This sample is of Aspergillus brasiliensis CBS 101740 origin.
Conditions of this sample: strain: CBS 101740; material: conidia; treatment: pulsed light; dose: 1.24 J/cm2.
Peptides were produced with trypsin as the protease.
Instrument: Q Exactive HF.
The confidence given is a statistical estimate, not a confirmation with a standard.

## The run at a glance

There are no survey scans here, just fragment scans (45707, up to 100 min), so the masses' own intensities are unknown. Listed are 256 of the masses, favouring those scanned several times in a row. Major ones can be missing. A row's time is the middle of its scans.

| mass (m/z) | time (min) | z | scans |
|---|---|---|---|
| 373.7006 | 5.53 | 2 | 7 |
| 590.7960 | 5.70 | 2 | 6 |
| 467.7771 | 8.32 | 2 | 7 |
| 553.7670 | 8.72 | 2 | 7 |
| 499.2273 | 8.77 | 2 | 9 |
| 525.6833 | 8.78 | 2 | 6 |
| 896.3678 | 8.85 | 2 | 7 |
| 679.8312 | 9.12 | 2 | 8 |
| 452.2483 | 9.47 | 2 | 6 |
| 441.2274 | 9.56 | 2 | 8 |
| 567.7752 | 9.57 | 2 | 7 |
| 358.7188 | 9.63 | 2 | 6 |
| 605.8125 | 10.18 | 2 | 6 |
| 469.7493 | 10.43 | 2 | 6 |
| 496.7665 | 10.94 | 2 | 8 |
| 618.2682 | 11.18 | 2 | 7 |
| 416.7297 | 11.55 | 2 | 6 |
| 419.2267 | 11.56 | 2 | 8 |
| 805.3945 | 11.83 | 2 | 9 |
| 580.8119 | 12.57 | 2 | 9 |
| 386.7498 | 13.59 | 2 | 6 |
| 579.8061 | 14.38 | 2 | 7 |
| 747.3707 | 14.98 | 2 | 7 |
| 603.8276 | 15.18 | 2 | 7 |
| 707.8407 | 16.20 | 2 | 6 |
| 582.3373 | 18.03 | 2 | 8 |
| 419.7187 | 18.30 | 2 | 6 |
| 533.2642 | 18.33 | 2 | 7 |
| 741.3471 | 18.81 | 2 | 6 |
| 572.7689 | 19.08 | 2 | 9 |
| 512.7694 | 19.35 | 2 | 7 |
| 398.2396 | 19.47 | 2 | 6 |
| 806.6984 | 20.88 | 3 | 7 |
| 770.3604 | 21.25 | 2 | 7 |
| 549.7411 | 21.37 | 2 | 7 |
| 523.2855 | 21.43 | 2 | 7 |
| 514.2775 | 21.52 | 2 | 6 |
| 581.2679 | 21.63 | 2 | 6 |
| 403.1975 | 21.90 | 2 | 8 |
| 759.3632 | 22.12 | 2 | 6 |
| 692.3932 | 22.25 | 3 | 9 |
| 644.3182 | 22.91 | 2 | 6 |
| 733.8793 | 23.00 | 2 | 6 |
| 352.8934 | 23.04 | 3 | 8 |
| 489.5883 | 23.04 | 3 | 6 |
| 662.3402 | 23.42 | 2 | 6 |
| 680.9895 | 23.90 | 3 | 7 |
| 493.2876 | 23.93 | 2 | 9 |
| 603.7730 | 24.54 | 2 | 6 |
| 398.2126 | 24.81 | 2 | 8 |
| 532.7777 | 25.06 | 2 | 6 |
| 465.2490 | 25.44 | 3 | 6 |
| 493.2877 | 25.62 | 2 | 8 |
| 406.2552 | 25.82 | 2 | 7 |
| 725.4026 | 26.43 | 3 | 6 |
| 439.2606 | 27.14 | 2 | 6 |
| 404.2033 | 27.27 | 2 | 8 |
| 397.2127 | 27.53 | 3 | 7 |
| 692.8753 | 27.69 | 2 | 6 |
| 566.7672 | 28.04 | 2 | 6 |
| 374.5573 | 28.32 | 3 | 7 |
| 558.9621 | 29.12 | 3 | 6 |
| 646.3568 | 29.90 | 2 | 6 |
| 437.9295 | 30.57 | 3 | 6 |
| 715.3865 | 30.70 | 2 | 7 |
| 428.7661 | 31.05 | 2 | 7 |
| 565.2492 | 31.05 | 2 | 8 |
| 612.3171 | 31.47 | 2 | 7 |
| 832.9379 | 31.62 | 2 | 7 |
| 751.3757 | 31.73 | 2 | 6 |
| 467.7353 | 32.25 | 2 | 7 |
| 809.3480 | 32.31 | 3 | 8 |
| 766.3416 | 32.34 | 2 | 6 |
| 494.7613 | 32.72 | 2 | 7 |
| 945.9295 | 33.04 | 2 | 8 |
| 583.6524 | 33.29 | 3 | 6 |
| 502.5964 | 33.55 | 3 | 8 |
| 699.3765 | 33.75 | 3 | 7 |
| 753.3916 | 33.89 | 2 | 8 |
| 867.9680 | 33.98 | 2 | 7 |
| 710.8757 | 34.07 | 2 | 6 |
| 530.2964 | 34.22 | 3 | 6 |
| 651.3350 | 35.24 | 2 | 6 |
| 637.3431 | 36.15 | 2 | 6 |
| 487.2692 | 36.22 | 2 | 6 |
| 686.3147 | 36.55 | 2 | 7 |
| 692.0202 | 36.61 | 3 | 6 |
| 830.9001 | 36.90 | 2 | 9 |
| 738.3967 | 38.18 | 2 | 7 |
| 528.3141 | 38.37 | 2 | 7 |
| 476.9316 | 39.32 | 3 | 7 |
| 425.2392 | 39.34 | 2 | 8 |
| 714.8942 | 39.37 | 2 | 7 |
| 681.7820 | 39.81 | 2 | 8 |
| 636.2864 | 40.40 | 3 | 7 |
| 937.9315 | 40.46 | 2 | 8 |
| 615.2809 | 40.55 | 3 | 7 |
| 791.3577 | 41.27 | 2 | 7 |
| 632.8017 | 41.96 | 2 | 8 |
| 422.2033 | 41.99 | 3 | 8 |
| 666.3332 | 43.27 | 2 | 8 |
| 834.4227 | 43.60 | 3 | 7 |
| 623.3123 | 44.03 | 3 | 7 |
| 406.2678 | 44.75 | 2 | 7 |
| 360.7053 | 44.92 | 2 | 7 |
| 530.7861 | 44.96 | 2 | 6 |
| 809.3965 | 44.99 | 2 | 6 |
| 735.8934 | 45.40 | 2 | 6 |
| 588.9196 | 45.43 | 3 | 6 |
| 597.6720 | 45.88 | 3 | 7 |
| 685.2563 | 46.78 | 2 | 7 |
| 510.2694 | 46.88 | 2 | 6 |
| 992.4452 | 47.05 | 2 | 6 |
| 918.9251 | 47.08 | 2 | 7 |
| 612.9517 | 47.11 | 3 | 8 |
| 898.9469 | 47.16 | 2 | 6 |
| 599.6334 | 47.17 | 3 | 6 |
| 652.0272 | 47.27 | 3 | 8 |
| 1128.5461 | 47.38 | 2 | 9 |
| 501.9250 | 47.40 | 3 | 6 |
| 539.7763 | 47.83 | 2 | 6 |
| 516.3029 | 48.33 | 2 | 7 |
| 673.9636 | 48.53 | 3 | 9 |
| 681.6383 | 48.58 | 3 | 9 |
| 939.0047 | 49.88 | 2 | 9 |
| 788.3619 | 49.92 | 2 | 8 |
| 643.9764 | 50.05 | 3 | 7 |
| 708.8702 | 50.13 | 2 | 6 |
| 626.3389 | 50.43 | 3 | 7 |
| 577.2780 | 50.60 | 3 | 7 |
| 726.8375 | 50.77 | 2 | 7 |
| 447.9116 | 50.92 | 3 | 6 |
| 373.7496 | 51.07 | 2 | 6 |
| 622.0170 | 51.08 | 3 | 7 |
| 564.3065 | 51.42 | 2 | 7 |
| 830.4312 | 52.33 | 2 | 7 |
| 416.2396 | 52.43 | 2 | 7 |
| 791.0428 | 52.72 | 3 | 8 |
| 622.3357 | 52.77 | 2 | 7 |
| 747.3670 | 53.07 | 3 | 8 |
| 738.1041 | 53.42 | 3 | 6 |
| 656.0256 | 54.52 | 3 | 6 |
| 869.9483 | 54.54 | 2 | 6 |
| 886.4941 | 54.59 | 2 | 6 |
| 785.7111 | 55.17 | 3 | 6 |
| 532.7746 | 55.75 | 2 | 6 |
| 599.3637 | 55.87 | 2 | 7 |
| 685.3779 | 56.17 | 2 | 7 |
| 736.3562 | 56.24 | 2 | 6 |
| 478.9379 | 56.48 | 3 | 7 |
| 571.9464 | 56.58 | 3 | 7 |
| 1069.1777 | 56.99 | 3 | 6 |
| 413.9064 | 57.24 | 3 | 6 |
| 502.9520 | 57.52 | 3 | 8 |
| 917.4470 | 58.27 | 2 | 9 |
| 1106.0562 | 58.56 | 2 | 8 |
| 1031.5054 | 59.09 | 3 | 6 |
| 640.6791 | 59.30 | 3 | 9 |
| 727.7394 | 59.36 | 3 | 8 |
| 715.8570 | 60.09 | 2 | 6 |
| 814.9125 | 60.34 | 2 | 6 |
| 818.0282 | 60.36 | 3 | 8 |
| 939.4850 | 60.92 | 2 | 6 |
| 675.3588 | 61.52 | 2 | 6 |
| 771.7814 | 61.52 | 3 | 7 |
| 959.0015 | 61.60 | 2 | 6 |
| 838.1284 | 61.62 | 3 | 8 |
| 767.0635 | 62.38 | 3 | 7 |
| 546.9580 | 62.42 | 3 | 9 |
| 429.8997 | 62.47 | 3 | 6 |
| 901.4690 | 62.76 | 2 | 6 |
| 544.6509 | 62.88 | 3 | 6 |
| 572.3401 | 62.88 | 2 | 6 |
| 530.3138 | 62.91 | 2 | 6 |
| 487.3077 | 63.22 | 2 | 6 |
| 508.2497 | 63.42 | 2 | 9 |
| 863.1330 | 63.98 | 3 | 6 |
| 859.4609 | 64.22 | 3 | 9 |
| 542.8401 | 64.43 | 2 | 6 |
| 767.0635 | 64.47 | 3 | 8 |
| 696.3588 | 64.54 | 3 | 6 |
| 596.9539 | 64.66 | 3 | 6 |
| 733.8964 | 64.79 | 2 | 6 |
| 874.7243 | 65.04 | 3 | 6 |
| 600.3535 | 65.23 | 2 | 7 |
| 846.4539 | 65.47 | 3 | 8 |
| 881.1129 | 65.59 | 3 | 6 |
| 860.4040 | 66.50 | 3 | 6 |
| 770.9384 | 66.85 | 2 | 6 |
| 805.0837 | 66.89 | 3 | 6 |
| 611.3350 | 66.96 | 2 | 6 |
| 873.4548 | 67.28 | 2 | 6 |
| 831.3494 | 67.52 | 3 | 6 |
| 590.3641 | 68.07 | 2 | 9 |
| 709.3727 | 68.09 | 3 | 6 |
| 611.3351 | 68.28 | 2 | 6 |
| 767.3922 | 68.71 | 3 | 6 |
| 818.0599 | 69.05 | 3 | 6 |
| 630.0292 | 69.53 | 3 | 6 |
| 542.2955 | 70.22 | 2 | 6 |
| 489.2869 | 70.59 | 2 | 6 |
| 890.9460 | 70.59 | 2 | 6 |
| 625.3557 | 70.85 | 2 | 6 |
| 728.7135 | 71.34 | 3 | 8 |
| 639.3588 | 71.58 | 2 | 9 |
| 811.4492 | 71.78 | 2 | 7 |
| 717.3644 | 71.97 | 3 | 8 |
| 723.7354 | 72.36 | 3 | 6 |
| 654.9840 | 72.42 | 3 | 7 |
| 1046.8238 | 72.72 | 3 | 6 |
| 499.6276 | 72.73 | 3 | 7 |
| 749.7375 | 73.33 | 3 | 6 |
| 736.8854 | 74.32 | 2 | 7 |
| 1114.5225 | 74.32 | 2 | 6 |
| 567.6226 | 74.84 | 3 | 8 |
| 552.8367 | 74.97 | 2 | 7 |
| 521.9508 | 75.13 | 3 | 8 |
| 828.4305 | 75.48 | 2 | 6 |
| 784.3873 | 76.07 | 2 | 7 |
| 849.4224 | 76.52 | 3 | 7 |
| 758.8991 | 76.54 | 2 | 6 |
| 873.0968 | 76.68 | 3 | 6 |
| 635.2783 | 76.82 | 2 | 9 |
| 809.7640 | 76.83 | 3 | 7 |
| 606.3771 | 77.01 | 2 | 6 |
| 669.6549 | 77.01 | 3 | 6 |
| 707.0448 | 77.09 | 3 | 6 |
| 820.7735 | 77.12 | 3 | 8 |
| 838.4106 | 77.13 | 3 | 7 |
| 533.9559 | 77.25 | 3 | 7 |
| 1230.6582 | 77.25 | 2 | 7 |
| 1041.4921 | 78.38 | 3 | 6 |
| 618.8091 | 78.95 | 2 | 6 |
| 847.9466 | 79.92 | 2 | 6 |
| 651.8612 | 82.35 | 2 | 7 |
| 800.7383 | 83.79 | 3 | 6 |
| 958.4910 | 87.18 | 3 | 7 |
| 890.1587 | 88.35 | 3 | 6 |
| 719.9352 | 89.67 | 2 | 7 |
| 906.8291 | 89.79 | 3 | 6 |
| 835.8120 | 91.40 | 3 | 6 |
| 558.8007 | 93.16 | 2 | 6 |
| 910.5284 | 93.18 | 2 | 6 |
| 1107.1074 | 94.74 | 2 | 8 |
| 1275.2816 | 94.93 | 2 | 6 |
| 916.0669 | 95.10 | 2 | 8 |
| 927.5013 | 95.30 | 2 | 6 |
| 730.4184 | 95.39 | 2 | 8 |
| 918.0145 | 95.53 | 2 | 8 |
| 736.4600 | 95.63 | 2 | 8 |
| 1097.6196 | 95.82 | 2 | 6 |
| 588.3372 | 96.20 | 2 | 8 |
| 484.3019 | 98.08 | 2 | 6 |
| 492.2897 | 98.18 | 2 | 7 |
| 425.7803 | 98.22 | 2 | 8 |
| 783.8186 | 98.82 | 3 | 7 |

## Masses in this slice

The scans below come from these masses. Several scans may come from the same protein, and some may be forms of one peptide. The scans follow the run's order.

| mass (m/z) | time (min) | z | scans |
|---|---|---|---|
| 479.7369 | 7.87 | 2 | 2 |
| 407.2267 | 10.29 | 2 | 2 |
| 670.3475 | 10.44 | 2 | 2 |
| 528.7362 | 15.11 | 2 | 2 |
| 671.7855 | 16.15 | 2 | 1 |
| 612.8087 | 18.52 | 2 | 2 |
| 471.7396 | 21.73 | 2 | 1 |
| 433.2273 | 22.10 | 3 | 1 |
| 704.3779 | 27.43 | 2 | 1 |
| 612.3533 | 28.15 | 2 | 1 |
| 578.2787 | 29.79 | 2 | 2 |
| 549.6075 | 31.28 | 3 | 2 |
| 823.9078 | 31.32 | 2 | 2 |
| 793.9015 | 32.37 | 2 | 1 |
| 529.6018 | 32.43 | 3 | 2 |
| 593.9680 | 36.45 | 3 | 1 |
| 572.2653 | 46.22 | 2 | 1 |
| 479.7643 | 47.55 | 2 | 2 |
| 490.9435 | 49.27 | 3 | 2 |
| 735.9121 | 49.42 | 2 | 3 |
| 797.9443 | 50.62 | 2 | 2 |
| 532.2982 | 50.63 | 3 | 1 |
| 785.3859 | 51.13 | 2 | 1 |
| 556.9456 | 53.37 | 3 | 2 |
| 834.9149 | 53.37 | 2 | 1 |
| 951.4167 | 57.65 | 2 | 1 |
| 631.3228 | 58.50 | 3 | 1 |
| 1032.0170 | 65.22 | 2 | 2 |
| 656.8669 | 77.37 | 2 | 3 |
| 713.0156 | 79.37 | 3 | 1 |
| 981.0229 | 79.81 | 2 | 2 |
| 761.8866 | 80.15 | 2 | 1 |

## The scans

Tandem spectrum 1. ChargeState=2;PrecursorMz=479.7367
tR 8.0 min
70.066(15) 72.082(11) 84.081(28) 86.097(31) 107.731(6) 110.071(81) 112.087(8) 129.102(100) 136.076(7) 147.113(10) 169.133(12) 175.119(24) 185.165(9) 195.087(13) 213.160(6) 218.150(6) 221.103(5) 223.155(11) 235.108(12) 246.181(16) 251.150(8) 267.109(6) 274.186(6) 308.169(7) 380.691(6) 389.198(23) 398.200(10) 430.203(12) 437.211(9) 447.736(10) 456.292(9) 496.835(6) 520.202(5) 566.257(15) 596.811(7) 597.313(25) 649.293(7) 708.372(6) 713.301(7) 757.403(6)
Proposed peptide: HGLEEM(ox)KV
Est. probability: 99%
Source protein: Translationally-controlled tumor protein homolog (ASPBRDRAFT_39679, A0A1L9USD1)
Ion assignments: y2 (246.181) | b2 (195.087) | b3 (308.169) | b4 (437.211) | b5 (566.257) | b6 (713.301) | y7-CH4SO (757.403) | b6-CH4SO (649.293) | precursor-CH4SO++ (447.736) | imm. V (72.082) | imm. K-NH3 (84.081) | imm. L/I (86.097) | imm. H (110.071)

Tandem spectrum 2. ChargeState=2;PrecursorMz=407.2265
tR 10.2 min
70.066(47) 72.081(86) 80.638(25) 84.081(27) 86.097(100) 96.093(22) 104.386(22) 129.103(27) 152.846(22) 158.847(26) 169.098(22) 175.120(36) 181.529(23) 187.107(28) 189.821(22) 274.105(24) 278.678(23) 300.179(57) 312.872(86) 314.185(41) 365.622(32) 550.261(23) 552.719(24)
Proposed peptide: unknown

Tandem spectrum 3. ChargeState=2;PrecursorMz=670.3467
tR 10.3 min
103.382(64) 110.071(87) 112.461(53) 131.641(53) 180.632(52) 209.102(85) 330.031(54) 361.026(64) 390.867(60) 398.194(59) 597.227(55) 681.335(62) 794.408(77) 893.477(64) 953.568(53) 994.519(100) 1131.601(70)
Proposed peptide: AHHTVLATGGYGR
Est. probability: 90%
Source protein: Succinate dehydrogenase [ubiquinone] flavoprotein subunit, mitochondrial (ASPBRDRAFT_71746, A0A1L9UVK9)
Ion assignments: y7 (681.335) | y8 (794.408) | y9 (893.477) | y10 (994.519) | y11 (1131.601) | b2 (209.102) | imm. H (110.071)

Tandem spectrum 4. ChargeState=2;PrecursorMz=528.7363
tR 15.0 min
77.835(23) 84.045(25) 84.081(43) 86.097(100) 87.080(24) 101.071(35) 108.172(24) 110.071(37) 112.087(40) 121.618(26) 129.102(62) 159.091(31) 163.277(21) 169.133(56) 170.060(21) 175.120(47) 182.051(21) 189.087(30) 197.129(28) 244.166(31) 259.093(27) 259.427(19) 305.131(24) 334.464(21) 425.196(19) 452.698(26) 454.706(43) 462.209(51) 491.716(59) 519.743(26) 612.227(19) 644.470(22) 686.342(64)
Proposed peptide: not identified

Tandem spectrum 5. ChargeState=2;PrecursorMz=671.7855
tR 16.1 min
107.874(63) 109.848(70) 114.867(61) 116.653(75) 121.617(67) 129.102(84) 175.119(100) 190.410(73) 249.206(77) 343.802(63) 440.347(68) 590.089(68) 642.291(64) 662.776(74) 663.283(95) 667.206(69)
Proposed peptide: unidentified

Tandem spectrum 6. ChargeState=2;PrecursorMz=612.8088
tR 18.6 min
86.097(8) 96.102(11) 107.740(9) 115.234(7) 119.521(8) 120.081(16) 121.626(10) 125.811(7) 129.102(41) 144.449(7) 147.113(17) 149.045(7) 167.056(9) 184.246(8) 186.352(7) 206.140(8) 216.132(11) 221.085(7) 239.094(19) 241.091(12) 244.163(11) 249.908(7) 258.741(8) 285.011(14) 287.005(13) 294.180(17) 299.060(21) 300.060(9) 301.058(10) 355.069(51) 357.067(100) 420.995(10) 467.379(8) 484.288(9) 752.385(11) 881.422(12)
Proposed peptide: GASKETIDEFK
Est. probability: 85%
Not ruled out: none of these (prob. 15%)
Source protein: Translationally-controlled tumor protein homolog (ASPBRDRAFT_39679, A0A1L9USD1)
Ion assignments: y1 (147.113) | y2 (294.180) | y6 (752.385) | y7 (881.422) | y1-H2O (129.102) | imm. L/I (86.097) | imm. F (120.081)

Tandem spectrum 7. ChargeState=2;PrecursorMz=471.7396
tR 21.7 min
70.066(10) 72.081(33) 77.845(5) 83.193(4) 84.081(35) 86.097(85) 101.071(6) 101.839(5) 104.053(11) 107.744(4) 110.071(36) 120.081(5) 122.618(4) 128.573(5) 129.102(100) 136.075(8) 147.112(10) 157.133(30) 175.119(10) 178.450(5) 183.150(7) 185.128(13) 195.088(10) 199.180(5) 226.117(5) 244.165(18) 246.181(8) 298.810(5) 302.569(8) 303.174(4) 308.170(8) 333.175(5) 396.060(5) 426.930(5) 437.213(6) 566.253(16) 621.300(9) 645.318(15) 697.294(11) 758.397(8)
Relative to scan 1, the neutral mass is about 15.99 Da lighter. Shared peaks include scan 1's b2, b3, b4, b5 and y2. Shifted by that mass: that scan's b6 to 697.294.
Proposed peptide: HGLEEMKV
Est. probability: 95%
Source protein: Translationally-controlled tumor protein homolog (ASPBRDRAFT_39679, A0A1L9USD1)
Ion assignments: y2 (246.181) | b2 (195.088) | b3 (308.170) | b4 (437.213) | b5 (566.253) | b6 (697.294) | imm. V (72.081) | imm. K-NH3 (84.081) | imm. L/I (86.097) | imm. M (104.053) | imm. H (110.071)

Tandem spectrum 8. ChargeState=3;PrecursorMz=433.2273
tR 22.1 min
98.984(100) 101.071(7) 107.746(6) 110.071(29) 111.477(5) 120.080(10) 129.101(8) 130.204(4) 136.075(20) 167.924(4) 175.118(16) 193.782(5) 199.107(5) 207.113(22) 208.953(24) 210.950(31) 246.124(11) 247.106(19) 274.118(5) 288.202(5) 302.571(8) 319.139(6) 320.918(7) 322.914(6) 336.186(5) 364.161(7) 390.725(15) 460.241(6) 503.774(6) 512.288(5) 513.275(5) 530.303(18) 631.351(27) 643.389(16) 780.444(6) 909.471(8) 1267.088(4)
Proposed peptide: QYPEHLQNLR
Est. probability: 99%
Source protein: 4-aminobutyrate aminotransferase (ASPBRDRAFT_133004, A0A1L9UAE8)
Ion assignments: y1 (175.118) | y2 (288.202) | y4 (530.303) | y5 (643.389) | y6 (780.444) | y6++ (390.725) | y8++ (503.774) | y8+++ (336.186) | y4-H2O (512.288) | y4-NH3 (513.275) | b2-H2O (274.118) | b5-H2O++ (319.139) | a1 (101.071) | int. PEH (364.161) | imm. H (110.071) | imm. Y (136.075)

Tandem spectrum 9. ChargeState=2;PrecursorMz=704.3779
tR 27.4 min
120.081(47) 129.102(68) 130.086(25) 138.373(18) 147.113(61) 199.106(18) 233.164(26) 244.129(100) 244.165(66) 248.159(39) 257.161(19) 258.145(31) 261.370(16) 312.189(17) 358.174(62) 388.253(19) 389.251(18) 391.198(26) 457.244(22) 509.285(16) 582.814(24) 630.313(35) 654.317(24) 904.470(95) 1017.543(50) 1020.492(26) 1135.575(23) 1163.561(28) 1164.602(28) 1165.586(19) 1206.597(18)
Proposed peptide: SGVFLGSKDEIQK
Est. probability: 90%
Source protein: Fructose-1,6-bisphosphatase (ASPBRDRAFT_126596, A0A1L9UH61)
Ion assignments: y1 (147.113) | y3 (388.253) | y8 (904.470) | y9 (1017.543) | y9++ (509.285) | y10++ (582.814) | b3 (244.129) | b4 (391.198) | b10 (1020.492) | y1-H2O (129.102) | y1-NH3 (130.086) | y2-H2O (257.161) | y2-NH3 (258.145) | b7-H2O (630.313) | imm. F (120.081)

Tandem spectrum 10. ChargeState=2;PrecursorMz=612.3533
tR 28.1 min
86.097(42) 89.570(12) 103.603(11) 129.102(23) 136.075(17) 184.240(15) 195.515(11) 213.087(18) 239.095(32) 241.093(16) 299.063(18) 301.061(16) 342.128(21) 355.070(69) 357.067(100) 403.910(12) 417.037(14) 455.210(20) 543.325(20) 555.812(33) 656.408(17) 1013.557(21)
Proposed peptide: LPDEILGPNKK
Est. probability: 99%
Source protein: Fructose-1,6-bisphosphatase (ASPBRDRAFT_126596, A0A1L9UH61)
Ion assignments: y5 (543.325) | y6 (656.408) | y9 (1013.557) | y10++ (555.812) | b4 (455.210) | y1-H2O (129.102) | int. PDE (342.128) | imm. L/I (86.097)

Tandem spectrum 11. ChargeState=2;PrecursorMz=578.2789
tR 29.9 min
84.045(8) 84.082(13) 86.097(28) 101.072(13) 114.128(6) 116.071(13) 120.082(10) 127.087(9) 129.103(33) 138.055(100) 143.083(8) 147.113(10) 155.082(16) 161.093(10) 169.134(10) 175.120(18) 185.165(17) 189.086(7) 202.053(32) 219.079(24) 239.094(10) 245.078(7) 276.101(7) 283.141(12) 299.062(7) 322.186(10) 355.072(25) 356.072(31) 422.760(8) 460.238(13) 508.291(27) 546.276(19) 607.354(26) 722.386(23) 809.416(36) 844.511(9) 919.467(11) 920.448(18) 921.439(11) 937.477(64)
Proposed peptide: AM(ox)QSDVSVFR
Est. probability: 99%
Source protein: Succinate dehydrogenase [ubiquinone] flavoprotein subunit, mitochondrial (ASPBRDRAFT_71746, A0A1L9UVK9)
Ion assignments: y1 (175.120) | y2 (322.186) | y4 (508.291) | y5 (607.354) | y6 (722.386) | y7 (809.416) | y8 (937.477) | b2 (219.079) | y8-H2O (919.467) | y8-NH3 (920.448) | y8-H2O++ (460.238) | b2-CH4SO (155.082) | b3-CH4SO (283.141) | precursor-CH4SO++ (546.276) | imm. Q-NH3 (84.045) | imm. Q (101.072) | imm. F (120.082)

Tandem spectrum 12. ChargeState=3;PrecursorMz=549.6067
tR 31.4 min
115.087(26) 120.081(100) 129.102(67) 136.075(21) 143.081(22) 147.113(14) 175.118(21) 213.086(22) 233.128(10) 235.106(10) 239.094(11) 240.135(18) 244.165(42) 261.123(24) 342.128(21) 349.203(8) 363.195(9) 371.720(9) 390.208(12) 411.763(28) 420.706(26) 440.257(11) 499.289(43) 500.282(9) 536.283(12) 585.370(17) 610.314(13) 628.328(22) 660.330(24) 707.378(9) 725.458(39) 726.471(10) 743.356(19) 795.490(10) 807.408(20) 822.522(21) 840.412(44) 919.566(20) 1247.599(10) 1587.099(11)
Proposed peptide: AAEKPYFPDEPSAPK
Est. probability: 99%
Source protein: 4-aminobutyrate aminotransferase (ASPBRDRAFT_133004, A0A1L9UAE8)
Ion assignments: y1 (147.113) | y2 (244.165) | y5 (499.289) | y6 (628.328) | y7 (743.356) | y8 (840.412) | y8++ (420.706) | y11 (1247.599) | b2 (143.081) | b6 (660.330) | b7 (807.408) | y1-H2O (129.102) | y6-H2O (610.314) | b5-H2O++ (240.135) | a2 (115.087) | int. PD (213.086) | int. PY-CO (233.128) | int. PY (261.123) | int. PDE (342.128) | int. KPYF (536.283) | imm. F (120.081) | imm. Y (136.075)

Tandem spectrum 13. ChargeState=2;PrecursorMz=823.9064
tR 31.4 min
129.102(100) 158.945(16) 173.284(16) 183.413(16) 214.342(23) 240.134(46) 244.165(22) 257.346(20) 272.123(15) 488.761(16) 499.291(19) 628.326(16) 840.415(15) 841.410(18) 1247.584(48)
The same neutral mass as scan 12, at another charge and at about the same time. The peaks in common include that scan's y2, y5, y6, y8 and y11.
Proposed peptide: AAEKPYFPDEPSAPK
Est. probability: 90%
Source protein: 4-aminobutyrate aminotransferase (ASPBRDRAFT_133004, A0A1L9UAE8)
Ion assignments: y2 (244.165) | y5 (499.291) | y6 (628.326) | y8 (840.415) | y11 (1247.584) | b3 (272.123) | y1-H2O (129.102)

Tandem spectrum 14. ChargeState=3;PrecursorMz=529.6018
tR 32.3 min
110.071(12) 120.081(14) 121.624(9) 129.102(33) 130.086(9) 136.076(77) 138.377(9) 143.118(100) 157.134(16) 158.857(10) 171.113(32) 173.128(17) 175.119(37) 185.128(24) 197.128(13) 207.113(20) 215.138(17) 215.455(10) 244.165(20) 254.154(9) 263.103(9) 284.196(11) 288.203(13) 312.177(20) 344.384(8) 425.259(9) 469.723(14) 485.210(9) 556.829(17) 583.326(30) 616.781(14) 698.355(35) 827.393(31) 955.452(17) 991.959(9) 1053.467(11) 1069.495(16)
Proposed peptide: GIIAYNQEDGTLHR
Est. probability: 99%
Source protein: Succinate dehydrogenase [ubiquinone] flavoprotein subunit, mitochondrial (ASPBRDRAFT_71746, A0A1L9UVK9)
Ion assignments: y1 (175.119) | y2 (312.177) | y3 (425.259) | y5 (583.326) | y6 (698.355) | y7 (827.393) | y8 (955.452) | y9 (1069.495) | y10++ (616.781) | b2 (171.113) | b3 (284.196) | a2 (143.118) | int. IA-CO (157.134) | int. IA (185.128) | int. TL-H2O (197.128) | int. TL (215.138) | imm. H (110.071) | imm. Y (136.076)

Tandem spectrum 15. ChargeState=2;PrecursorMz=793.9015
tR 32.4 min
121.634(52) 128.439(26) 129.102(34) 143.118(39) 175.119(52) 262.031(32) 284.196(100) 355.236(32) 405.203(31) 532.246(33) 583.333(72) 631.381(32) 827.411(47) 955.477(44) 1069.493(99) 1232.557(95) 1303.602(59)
Same neutral mass as scan 14, in a different charge state and at about the same time. Shared peaks include scan 14's b3, y1, y5, y7 and y9.
Proposed peptide: GIIAYNQEDGTLHR
Est. probability: 99%
Source protein: Succinate dehydrogenase [ubiquinone] flavoprotein subunit, mitochondrial (ASPBRDRAFT_71746, A0A1L9UVK9)
Ion assignments: y1 (175.119) | y5 (583.333) | y7 (827.411) | y8 (955.477) | y9 (1069.493) | y10 (1232.557) | y11 (1303.602) | b3 (284.196) | b4 (355.236) | y7-H2O++ (405.203) | a2 (143.118)

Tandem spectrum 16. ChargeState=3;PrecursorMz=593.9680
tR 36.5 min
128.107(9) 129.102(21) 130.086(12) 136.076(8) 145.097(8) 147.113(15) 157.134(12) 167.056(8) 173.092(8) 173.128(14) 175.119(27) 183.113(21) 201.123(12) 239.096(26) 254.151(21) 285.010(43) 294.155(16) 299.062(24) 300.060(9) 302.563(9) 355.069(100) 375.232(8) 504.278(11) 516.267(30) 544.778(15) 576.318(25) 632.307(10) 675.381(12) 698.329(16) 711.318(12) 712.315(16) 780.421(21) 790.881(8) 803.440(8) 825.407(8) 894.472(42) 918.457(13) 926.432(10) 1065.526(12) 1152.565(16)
Proposed peptide: VTAIDQSFDQVGTKDR
Est. probability: 99%
Source protein: Succinate dehydrogenase [ubiquinone] flavoprotein subunit, mitochondrial (ASPBRDRAFT_71746, A0A1L9UVK9)
Ion assignments: y1 (175.119) | y5 (576.318) | y6 (675.381) | y7 (803.440) | y8 (918.457) | y9 (1065.526) | y10 (1152.565) | y12++ (698.329) | b2 (201.123) | y11-NH3++ (632.307) | b2-H2O (183.113) | b3-H2O (254.151) | a2 (173.128)

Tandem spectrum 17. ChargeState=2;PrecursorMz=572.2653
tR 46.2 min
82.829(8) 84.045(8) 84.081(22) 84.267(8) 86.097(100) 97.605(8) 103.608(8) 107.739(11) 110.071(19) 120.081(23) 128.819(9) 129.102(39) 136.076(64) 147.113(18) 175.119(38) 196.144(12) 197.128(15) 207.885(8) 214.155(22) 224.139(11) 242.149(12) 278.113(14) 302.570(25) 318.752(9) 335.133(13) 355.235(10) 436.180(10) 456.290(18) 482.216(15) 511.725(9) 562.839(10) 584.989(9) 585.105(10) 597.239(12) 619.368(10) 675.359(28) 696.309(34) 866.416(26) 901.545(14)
Proposed peptide: YNGIVDC(cam)FR
Est. probability: 99%
Source protein: ADP/ATP translocase (ASPBRDRAFT_44794, A0A1L9UFY7)
Ion assignments: y1 (175.119) | y3 (482.216) | y4 (597.239) | y5 (696.309) | y7 (866.416) | b2 (278.113) | b3 (335.133) | imm. L/I (86.097) | imm. F (120.081) | imm. Y (136.076)

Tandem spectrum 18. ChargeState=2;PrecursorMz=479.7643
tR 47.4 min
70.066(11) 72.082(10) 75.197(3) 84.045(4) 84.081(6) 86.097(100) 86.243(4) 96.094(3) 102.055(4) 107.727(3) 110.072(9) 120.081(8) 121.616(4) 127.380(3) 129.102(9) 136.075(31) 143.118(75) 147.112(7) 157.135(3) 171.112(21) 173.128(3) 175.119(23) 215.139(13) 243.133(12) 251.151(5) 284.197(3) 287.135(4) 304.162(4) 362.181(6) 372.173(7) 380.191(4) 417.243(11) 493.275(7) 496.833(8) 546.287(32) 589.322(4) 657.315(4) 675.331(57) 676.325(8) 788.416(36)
Proposed peptide: GIIEEIER
Est. probability: 99%
Source protein: 4-aminobutyrate aminotransferase (ASPBRDRAFT_133004, A0A1L9UAE8)
Ion assignments: y1 (175.119) | y2 (304.162) | y3 (417.243) | y4 (546.287) | y5 (675.331) | y6 (788.416) | b2 (171.112) | b3 (284.197) | y2-NH3 (287.135) | y5-H2O (657.315) | a2 (143.118) | int. IE-CO (215.139) | int. IE (243.133) | imm. E-H2O (84.045) | imm. L/I (86.097) | imm. E (102.055)

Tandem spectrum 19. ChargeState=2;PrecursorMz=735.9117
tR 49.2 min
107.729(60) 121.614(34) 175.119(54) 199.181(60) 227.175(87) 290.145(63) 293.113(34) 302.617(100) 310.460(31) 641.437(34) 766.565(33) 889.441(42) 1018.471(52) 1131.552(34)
Proposed peptide: ILLIEAGIDKDDR
Est. probability: 99%
Source protein: Glucose-methanol-choline oxidoreductase N-terminal domain-containing protein (ASPBRDRAFT_134278, A0A1L9U9G4)
Ion assignments: y1 (175.119) | y2 (290.145) | y8 (889.441) | y9 (1018.471) | y10 (1131.552) | b2 (227.175) | a2 (199.181)

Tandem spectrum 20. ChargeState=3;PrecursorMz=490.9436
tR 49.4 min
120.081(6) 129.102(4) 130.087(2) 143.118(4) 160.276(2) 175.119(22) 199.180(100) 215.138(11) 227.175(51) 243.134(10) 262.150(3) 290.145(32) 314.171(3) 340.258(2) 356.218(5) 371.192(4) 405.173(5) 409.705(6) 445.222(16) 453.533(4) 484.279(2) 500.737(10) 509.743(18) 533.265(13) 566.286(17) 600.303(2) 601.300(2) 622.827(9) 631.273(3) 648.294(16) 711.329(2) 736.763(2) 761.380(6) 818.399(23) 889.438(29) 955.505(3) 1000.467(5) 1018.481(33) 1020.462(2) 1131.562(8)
The same neutral mass as scan 19, at another charge and at about the same time. Recurring here: scan 19's b2, y1, y2, y8, y9 and y10.
Proposed peptide: ILLIEAGIDKDDR
Est. probability: 99%
Source protein: Glucose-methanol-choline oxidoreductase N-terminal domain-containing protein (ASPBRDRAFT_134278, A0A1L9U9G4)
Ion assignments: y1 (175.119) | y2 (290.145) | y3 (405.173) | y4 (533.265) | y5 (648.294) | y6 (761.380) | y7 (818.399) | y7++ (409.705) | y8 (889.438) | y8++ (445.222) | y9 (1018.481) | y9++ (509.743) | y10 (1131.562) | y10++ (566.286) | y11++ (622.827) | b2 (227.175) | b3 (340.258) | y5-NH3 (631.273) | y9-H2O (1000.467) | y9-H2O++ (500.737) | a2 (199.180) | int. IE-CO (215.138) | int. IE (243.134) | int. IEA (314.171) | int. LIE (356.218) | int. IEAG (371.192)

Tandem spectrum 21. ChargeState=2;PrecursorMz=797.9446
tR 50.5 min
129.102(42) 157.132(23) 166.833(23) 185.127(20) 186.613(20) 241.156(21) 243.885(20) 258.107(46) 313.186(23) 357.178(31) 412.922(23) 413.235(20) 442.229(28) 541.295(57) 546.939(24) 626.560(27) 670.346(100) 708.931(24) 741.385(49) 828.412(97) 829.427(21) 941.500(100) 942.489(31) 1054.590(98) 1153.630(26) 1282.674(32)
Proposed peptide: ALQEVILSAGPQGSPK
Est. probability: 99%
Source protein: Glucose-methanol-choline oxidoreductase N-terminal domain-containing protein (ASPBRDRAFT_134278, A0A1L9U9G4)
Ion assignments: y7 (670.346) | y8 (741.385) | y9 (828.412) | y10 (941.500) | y11 (1054.590) | y12 (1153.630) | y13 (1282.674) | b2 (185.127) | b3 (313.186) | b4 (442.229) | b5 (541.295) | y1-H2O (129.102) | a2 (157.132) | int. QE (258.107) | int. QEV (357.178)

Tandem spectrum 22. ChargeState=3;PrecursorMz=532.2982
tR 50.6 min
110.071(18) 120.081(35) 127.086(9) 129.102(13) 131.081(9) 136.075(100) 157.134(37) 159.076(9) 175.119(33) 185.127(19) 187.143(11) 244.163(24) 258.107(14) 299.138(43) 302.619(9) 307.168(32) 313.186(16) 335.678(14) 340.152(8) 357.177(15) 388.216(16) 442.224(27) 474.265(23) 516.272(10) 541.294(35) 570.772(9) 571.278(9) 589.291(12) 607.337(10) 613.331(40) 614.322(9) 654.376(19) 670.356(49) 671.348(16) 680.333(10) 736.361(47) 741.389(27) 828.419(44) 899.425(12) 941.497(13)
The same neutral mass as scan 21, in a different charge state and at about the same time. Recurring here: that scan's b2, b3, b4, b5, y7, y8, y9 and y10.
Proposed peptide: ALQEVILSAGPQGSPK
Est. probability: 99%
Source protein: Glucose-methanol-choline oxidoreductase N-terminal domain-containing protein (ASPBRDRAFT_134278, A0A1L9U9G4)
Ion assignments: y2 (244.163) | y4 (388.216) | y5 (516.272) | y6 (613.331) | y6++ (307.168) | y7 (670.356) | y7++ (335.678) | y8 (741.389) | y9 (828.419) | y10 (941.497) | b2 (185.127) | b3 (313.186) | b4 (442.224) | b5 (541.294) | b6 (654.376) | y1-H2O (129.102) | a2 (157.134) | int. SA-CO (131.081) | int. SA (159.076) | int. QE (258.107) | int. QEV (357.177)

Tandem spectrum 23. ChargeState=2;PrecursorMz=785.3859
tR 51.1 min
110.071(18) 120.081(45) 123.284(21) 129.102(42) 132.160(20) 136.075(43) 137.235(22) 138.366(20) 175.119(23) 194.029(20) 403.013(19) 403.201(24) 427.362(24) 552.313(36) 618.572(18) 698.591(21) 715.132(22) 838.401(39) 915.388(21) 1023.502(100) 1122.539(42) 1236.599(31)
Proposed peptide: YGLNVNANGDITYR
Est. probability: 90%
Source protein: 1,4-alpha-glucan-branching enzyme (ASPBRDRAFT_165825, A0A1L9UZT2)
Ion assignments: y1 (175.119) | y4 (552.313) | y7 (838.401) | y9 (1023.502) | y10 (1122.539) | y11 (1236.599) | imm. Y (136.075)

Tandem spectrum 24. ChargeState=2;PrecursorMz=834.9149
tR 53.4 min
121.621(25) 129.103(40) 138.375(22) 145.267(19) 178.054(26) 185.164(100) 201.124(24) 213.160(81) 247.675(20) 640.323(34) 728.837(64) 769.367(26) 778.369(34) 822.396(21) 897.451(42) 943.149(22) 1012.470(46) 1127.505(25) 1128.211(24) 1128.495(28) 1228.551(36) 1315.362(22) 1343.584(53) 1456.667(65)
Proposed peptide: IVLDTDDKEFGGFGR
Est. probability: 99%
Source protein: 1,4-alpha-glucan-branching enzyme (ASPBRDRAFT_165825, A0A1L9UZT2)
Ion assignments: y6 (640.323) | y7 (769.367) | y8 (897.451) | y9 (1012.470) | y10 (1127.505) | y11 (1228.551) | y12 (1343.584) | y13 (1456.667) | y13++ (728.837) | y14++ (778.369) | b2 (213.160) | a2 (185.164)

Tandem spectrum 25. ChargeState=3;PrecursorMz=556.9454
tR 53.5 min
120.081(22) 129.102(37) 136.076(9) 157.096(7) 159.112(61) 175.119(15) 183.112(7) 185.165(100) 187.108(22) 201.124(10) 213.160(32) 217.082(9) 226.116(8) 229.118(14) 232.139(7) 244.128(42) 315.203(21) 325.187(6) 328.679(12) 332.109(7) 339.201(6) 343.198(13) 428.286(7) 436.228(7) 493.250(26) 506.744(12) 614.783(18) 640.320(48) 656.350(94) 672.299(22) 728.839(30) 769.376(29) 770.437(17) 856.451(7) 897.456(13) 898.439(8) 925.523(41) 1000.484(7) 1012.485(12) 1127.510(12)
The same neutral mass as scan 24, in a different charge state and at about the same time. The peaks in common include scan 24's b2, y6, y8, y9, y10 and y13++.
Proposed peptide: IVLDTDDKEFGGFGR
Est. probability: 99%
Source protein: 1,4-alpha-glucan-branching enzyme (ASPBRDRAFT_165825, A0A1L9UZT2)
Ion assignments: y1 (175.119) | y2 (232.139) | y4 (436.228) | y5 (493.250) | y6 (640.320) | y8 (897.456) | y9 (1012.485) | y9++ (506.744) | y10 (1127.510) | y11++ (614.783) | y12++ (672.299) | y13++ (728.839) | b2 (213.160) | a2 (185.165) | int. LD-CO (201.124) | int. DT (217.082) | int. LD (229.118) | int. DTD (332.109) | imm. F (120.081)
Apparently also in the isolation window: SVGVLPPTWR, 2+, precursor 556.32. Ions: b2 (187.108) | b3 (244.128) | b4 (343.198) | y5 (656.350) | y8 (925.523)

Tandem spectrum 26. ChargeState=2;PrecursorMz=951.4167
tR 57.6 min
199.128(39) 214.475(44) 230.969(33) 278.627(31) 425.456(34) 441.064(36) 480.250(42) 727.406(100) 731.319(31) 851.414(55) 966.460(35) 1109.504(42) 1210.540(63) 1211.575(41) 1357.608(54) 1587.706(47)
Proposed peptide: GGAETEFTEEELETTMK
Est. probability: 90%
Source protein: 4-aminobutyrate aminotransferase (ASPBRDRAFT_133004, A0A1L9UAE8)
Ion assignments: y4 (480.250) | y7 (851.414) | y9 (1109.504) | y10 (1210.540) | y11 (1357.608) | y13 (1587.706)

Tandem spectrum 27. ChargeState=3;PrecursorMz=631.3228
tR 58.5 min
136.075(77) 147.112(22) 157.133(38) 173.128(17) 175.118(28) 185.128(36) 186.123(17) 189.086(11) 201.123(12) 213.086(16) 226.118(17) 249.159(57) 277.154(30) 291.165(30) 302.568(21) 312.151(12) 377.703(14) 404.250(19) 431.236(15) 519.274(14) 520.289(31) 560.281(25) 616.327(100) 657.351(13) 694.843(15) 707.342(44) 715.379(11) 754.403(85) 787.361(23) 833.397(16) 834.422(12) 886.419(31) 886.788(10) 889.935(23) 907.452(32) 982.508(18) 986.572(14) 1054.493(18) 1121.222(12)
Proposed peptide: IASDRDEVVSLFEQGAR
Est. probability: 99%
Source protein: Bifunctional cytochrome P450/NADPH--P450 reductase (ASPBRDRAFT_43434, A0A1L9UK10)
Ion assignments: y1 (175.118) | y4 (431.236) | y5 (560.281) | y6 (707.342) | y8 (907.452) | y16++ (889.935) | b2 (185.128) | b7 (787.361) | b8 (886.419) | a2 (157.133)
Apparently also in the isolation window: LAEQKFDLDDVPDLSGK, 3+, precursor 630.65. Ions: y1 (147.112) | y3 (291.165) | y4 (404.250) | y5 (519.274) | y6 (616.327)

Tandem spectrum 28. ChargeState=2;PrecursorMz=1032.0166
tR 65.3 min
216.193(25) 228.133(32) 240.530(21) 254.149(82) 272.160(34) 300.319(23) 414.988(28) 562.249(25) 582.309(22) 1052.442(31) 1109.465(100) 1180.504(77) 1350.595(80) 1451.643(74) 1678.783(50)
Proposed peptide: ASLINLTGLAGSSNTTGDDQK
Est. probability: 90%
Source protein: Fructose-1,6-bisphosphatase (ASPBRDRAFT_126596, A0A1L9UH61)
Ion assignments: y5 (562.249) | y10 (1052.442) | y11 (1109.465) | y12 (1180.504) | y14 (1350.595) | y15 (1451.643) | y17 (1678.783) | b3 (272.160) | b3-H2O (254.149) | int. IN (228.133)

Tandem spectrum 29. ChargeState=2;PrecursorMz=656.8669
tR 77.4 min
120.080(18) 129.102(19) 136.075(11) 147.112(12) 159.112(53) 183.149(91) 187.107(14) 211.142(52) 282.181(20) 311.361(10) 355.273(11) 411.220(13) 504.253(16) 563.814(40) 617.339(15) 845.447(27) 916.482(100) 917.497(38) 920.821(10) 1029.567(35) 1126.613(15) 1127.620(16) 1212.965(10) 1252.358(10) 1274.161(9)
Proposed peptide: SVPLAEVLNGWK
Est. probability: 99%
Source protein: Ribosome maturation protein SDO1/SBDS N-terminal domain-containing protein (ASPBRDRAFT_40953, A0A1L9UNG9)
Ion assignments: y1 (147.112) | y4 (504.253) | y5 (617.339) | y7 (845.447) | y8 (916.482) | y9 (1029.567) | y10 (1126.613) | y10++ (563.814) | b2 (187.107) | y1-H2O (129.102) | a2 (159.112) | int. PL-CO (183.149) | int. PL (211.142) | int. PLA (282.181) | int. PLAE (411.220) | y10 M+1 (1127.620)

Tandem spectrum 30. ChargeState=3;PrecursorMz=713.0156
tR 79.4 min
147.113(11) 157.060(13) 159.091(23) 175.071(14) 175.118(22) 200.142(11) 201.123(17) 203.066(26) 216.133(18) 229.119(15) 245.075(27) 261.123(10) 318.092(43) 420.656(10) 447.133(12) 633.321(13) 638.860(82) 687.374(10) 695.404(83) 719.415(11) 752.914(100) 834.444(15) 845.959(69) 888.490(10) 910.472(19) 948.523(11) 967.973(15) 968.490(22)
Proposed peptide: SDDEWDIGNLSFTLVNRR
Est. probability: 90%
Source protein: 1,4-alpha-glucan-branching enzyme (ASPBRDRAFT_165825, A0A1L9UZT2)
Ion assignments: y1 (175.118) | y11++ (638.860) | y12++ (695.404) | y13++ (752.914) | y14++ (845.959) | y15++ (910.472) | y16++ (967.973) | b2 (203.066) | b3 (318.092) | b4 (447.133) | y7-NH3 (888.490) | a2 (175.071) | int. LS (201.123) | int. DI (229.119) | int. DE (245.075) | imm. W (159.091)

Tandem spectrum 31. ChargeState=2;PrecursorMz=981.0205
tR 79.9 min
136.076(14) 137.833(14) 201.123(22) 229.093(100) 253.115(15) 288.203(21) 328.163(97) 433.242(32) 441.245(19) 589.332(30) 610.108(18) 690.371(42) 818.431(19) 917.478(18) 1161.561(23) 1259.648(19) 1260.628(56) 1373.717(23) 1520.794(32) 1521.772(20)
Proposed peptide: NNVLFIVDEVQTGVGATGK
Est. probability: 99%
Source protein: 4-aminobutyrate aminotransferase (ASPBRDRAFT_133004, A0A1L9UAE8)
Ion assignments: y5 (433.242) | y7 (589.332) | y8 (690.371) | y9 (818.431) | y12 (1161.561) | y13 (1260.628) | y14 (1373.717) | y15 (1520.794) | b2 (229.093) | b3 (328.163) | b4 (441.245)

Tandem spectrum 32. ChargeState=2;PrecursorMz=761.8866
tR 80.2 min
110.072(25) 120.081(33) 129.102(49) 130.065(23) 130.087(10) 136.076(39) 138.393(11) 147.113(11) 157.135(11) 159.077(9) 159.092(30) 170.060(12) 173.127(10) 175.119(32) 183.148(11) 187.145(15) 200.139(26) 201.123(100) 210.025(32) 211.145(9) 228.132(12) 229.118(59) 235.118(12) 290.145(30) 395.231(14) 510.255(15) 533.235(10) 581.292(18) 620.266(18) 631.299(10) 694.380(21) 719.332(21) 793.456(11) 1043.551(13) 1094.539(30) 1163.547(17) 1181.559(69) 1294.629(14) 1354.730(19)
Proposed peptide: DIISGDEVLADTFK
Est. probability: 99%
Source protein: Translationally-controlled tumor protein homolog (ASPBRDRAFT_39679, A0A1L9USD1)
Ion assignments: y1 (147.113) | y3 (395.231) | y4 (510.255) | y5 (581.292) | y6 (694.380) | y7 (793.456) | y10 (1094.539) | y11 (1181.559) | y12 (1294.629) | b2 (229.118) | y1-H2O (129.102) | y1-NH3 (130.087) | y11-H2O (1163.547) | a2 (201.123) | imm. F (120.081)

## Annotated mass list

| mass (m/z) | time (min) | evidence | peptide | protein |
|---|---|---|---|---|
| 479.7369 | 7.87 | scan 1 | HGLEEM(ox)KV | Translationally-controlled tumor protein homolog (A0A1L9USD1) |
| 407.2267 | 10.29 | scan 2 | no label | - |
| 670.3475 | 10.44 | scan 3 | AHHTVLATGGYGR | Succinate dehydrogenase [ubiquinone] flavoprotein subunit, mitochondrial (A0A1L9UVK9) |
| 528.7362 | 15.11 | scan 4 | no label | - |
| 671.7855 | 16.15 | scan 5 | no label | - |
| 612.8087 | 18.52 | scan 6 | GASKETIDEFK | Translationally-controlled tumor protein homolog (A0A1L9USD1) |
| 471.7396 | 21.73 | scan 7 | HGLEEMKV | Translationally-controlled tumor protein homolog (A0A1L9USD1) |
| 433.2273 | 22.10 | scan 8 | QYPEHLQNLR | 4-aminobutyrate aminotransferase (A0A1L9UAE8) |
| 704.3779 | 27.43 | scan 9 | SGVFLGSKDEIQK | Fructose-1,6-bisphosphatase (A0A1L9UH61) |
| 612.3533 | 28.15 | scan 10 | LPDEILGPNKK | Fructose-1,6-bisphosphatase (A0A1L9UH61) |
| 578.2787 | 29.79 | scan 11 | AM(ox)QSDVSVFR | Succinate dehydrogenase [ubiquinone] flavoprotein subunit, mitochondrial (A0A1L9UVK9) |
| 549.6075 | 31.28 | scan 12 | AAEKPYFPDEPSAPK | 4-aminobutyrate aminotransferase (A0A1L9UAE8) |
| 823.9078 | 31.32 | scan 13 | AAEKPYFPDEPSAPK | 4-aminobutyrate aminotransferase (A0A1L9UAE8) |
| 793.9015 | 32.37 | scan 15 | GIIAYNQEDGTLHR | Succinate dehydrogenase [ubiquinone] flavoprotein subunit, mitochondrial (A0A1L9UVK9) |
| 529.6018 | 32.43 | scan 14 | GIIAYNQEDGTLHR | Succinate dehydrogenase [ubiquinone] flavoprotein subunit, mitochondrial (A0A1L9UVK9) |
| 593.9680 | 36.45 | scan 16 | VTAIDQSFDQVGTKDR | Succinate dehydrogenase [ubiquinone] flavoprotein subunit, mitochondrial (A0A1L9UVK9) |
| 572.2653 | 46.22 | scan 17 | YNGIVDC(cam)FR | ADP/ATP translocase (A0A1L9UFY7) |
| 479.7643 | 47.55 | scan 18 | GIIEEIER | 4-aminobutyrate aminotransferase (A0A1L9UAE8) |
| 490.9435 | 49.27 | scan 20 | ILLIEAGIDKDDR | Glucose-methanol-choline oxidoreductase N-terminal domain-containing protein (A0A1L9U9G4) |
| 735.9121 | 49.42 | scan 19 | ILLIEAGIDKDDR | Glucose-methanol-choline oxidoreductase N-terminal domain-containing protein (A0A1L9U9G4) |
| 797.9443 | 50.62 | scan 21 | ALQEVILSAGPQGSPK | Glucose-methanol-choline oxidoreductase N-terminal domain-containing protein (A0A1L9U9G4) |
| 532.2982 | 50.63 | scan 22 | ALQEVILSAGPQGSPK | Glucose-methanol-choline oxidoreductase N-terminal domain-containing protein (A0A1L9U9G4) |
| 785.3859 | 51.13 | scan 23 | YGLNVNANGDITYR | 1,4-alpha-glucan-branching enzyme (A0A1L9UZT2) |
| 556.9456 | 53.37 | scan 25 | IVLDTDDKEFGGFGR | 1,4-alpha-glucan-branching enzyme (A0A1L9UZT2) |
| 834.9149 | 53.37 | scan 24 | IVLDTDDKEFGGFGR | 1,4-alpha-glucan-branching enzyme (A0A1L9UZT2) |
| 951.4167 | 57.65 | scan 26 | GGAETEFTEEELETTMK | 4-aminobutyrate aminotransferase (A0A1L9UAE8) |
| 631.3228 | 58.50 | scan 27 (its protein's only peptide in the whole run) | IASDRDEVVSLFEQGAR | Bifunctional cytochrome P450/NADPH--P450 reductase (A0A1L9UK10) (rests on one peptide) |
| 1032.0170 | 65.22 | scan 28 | ASLINLTGLAGSSNTTGDDQK | Fructose-1,6-bisphosphatase (A0A1L9UH61) |
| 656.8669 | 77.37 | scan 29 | SVPLAEVLNGWK | Ribosome maturation protein SDO1/SBDS N-terminal domain-containing protein (A0A1L9UNG9) |
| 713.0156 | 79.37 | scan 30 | SDDEWDIGNLSFTLVNRR | 1,4-alpha-glucan-branching enzyme (A0A1L9UZT2) |
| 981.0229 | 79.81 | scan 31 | NNVLFIVDEVQTGVGATGK | 4-aminobutyrate aminotransferase (A0A1L9UAE8) |
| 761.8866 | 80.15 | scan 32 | DIISGDEVLADTFK | Translationally-controlled tumor protein homolog (A0A1L9USD1) |

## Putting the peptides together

- Scans 1, 6, 7 and 32: 3 peptides of Translationally-controlled tumor protein homolog (ASPBRDRAFT_39679, A0A1L9USD1). These scans cover residues 6-19, 112-122 and 172-179 of its 179 residues.
- Scans 3, 11, 14, 15 and 16: 4 peptides of Succinate dehydrogenase [ubiquinone] flavoprotein subunit, mitochondrial (ASPBRDRAFT_71746, A0A1L9UVK9). These scans cover residues 231-244, 247-259, 517-526 and 538-553 of its 646 residues.
- Scans 8, 12, 13, 18, 26 and 31: 5 peptides of 4-aminobutyrate aminotransferase (ASPBRDRAFT_133004, A0A1L9UAE8). These scans cover residues 31-45, 185-201, 318-336, 394-401 and 425-434 of its 498 residues.
- Scans 9, 10 and 28: 3 peptides of Fructose-1,6-bisphosphatase (ASPBRDRAFT_126596, A0A1L9UH61). These scans cover residues 63-83, 153-163 and 333-345 of its 355 residues.
- Scans 19, 20, 21 and 22: 2 peptides of Glucose-methanol-choline oxidoreductase N-terminal domain-containing protein (ASPBRDRAFT_134278, A0A1L9U9G4). These scans cover residues 36-48 and 264-279 of its 560 residues.
- Scans 23, 24, 25 and 30: 3 peptides of 1,4-alpha-glucan-branching enzyme (ASPBRDRAFT_165825, A0A1L9UZT2). These scans cover residues 65-78, 442-459 and 639-653 of its 692 residues.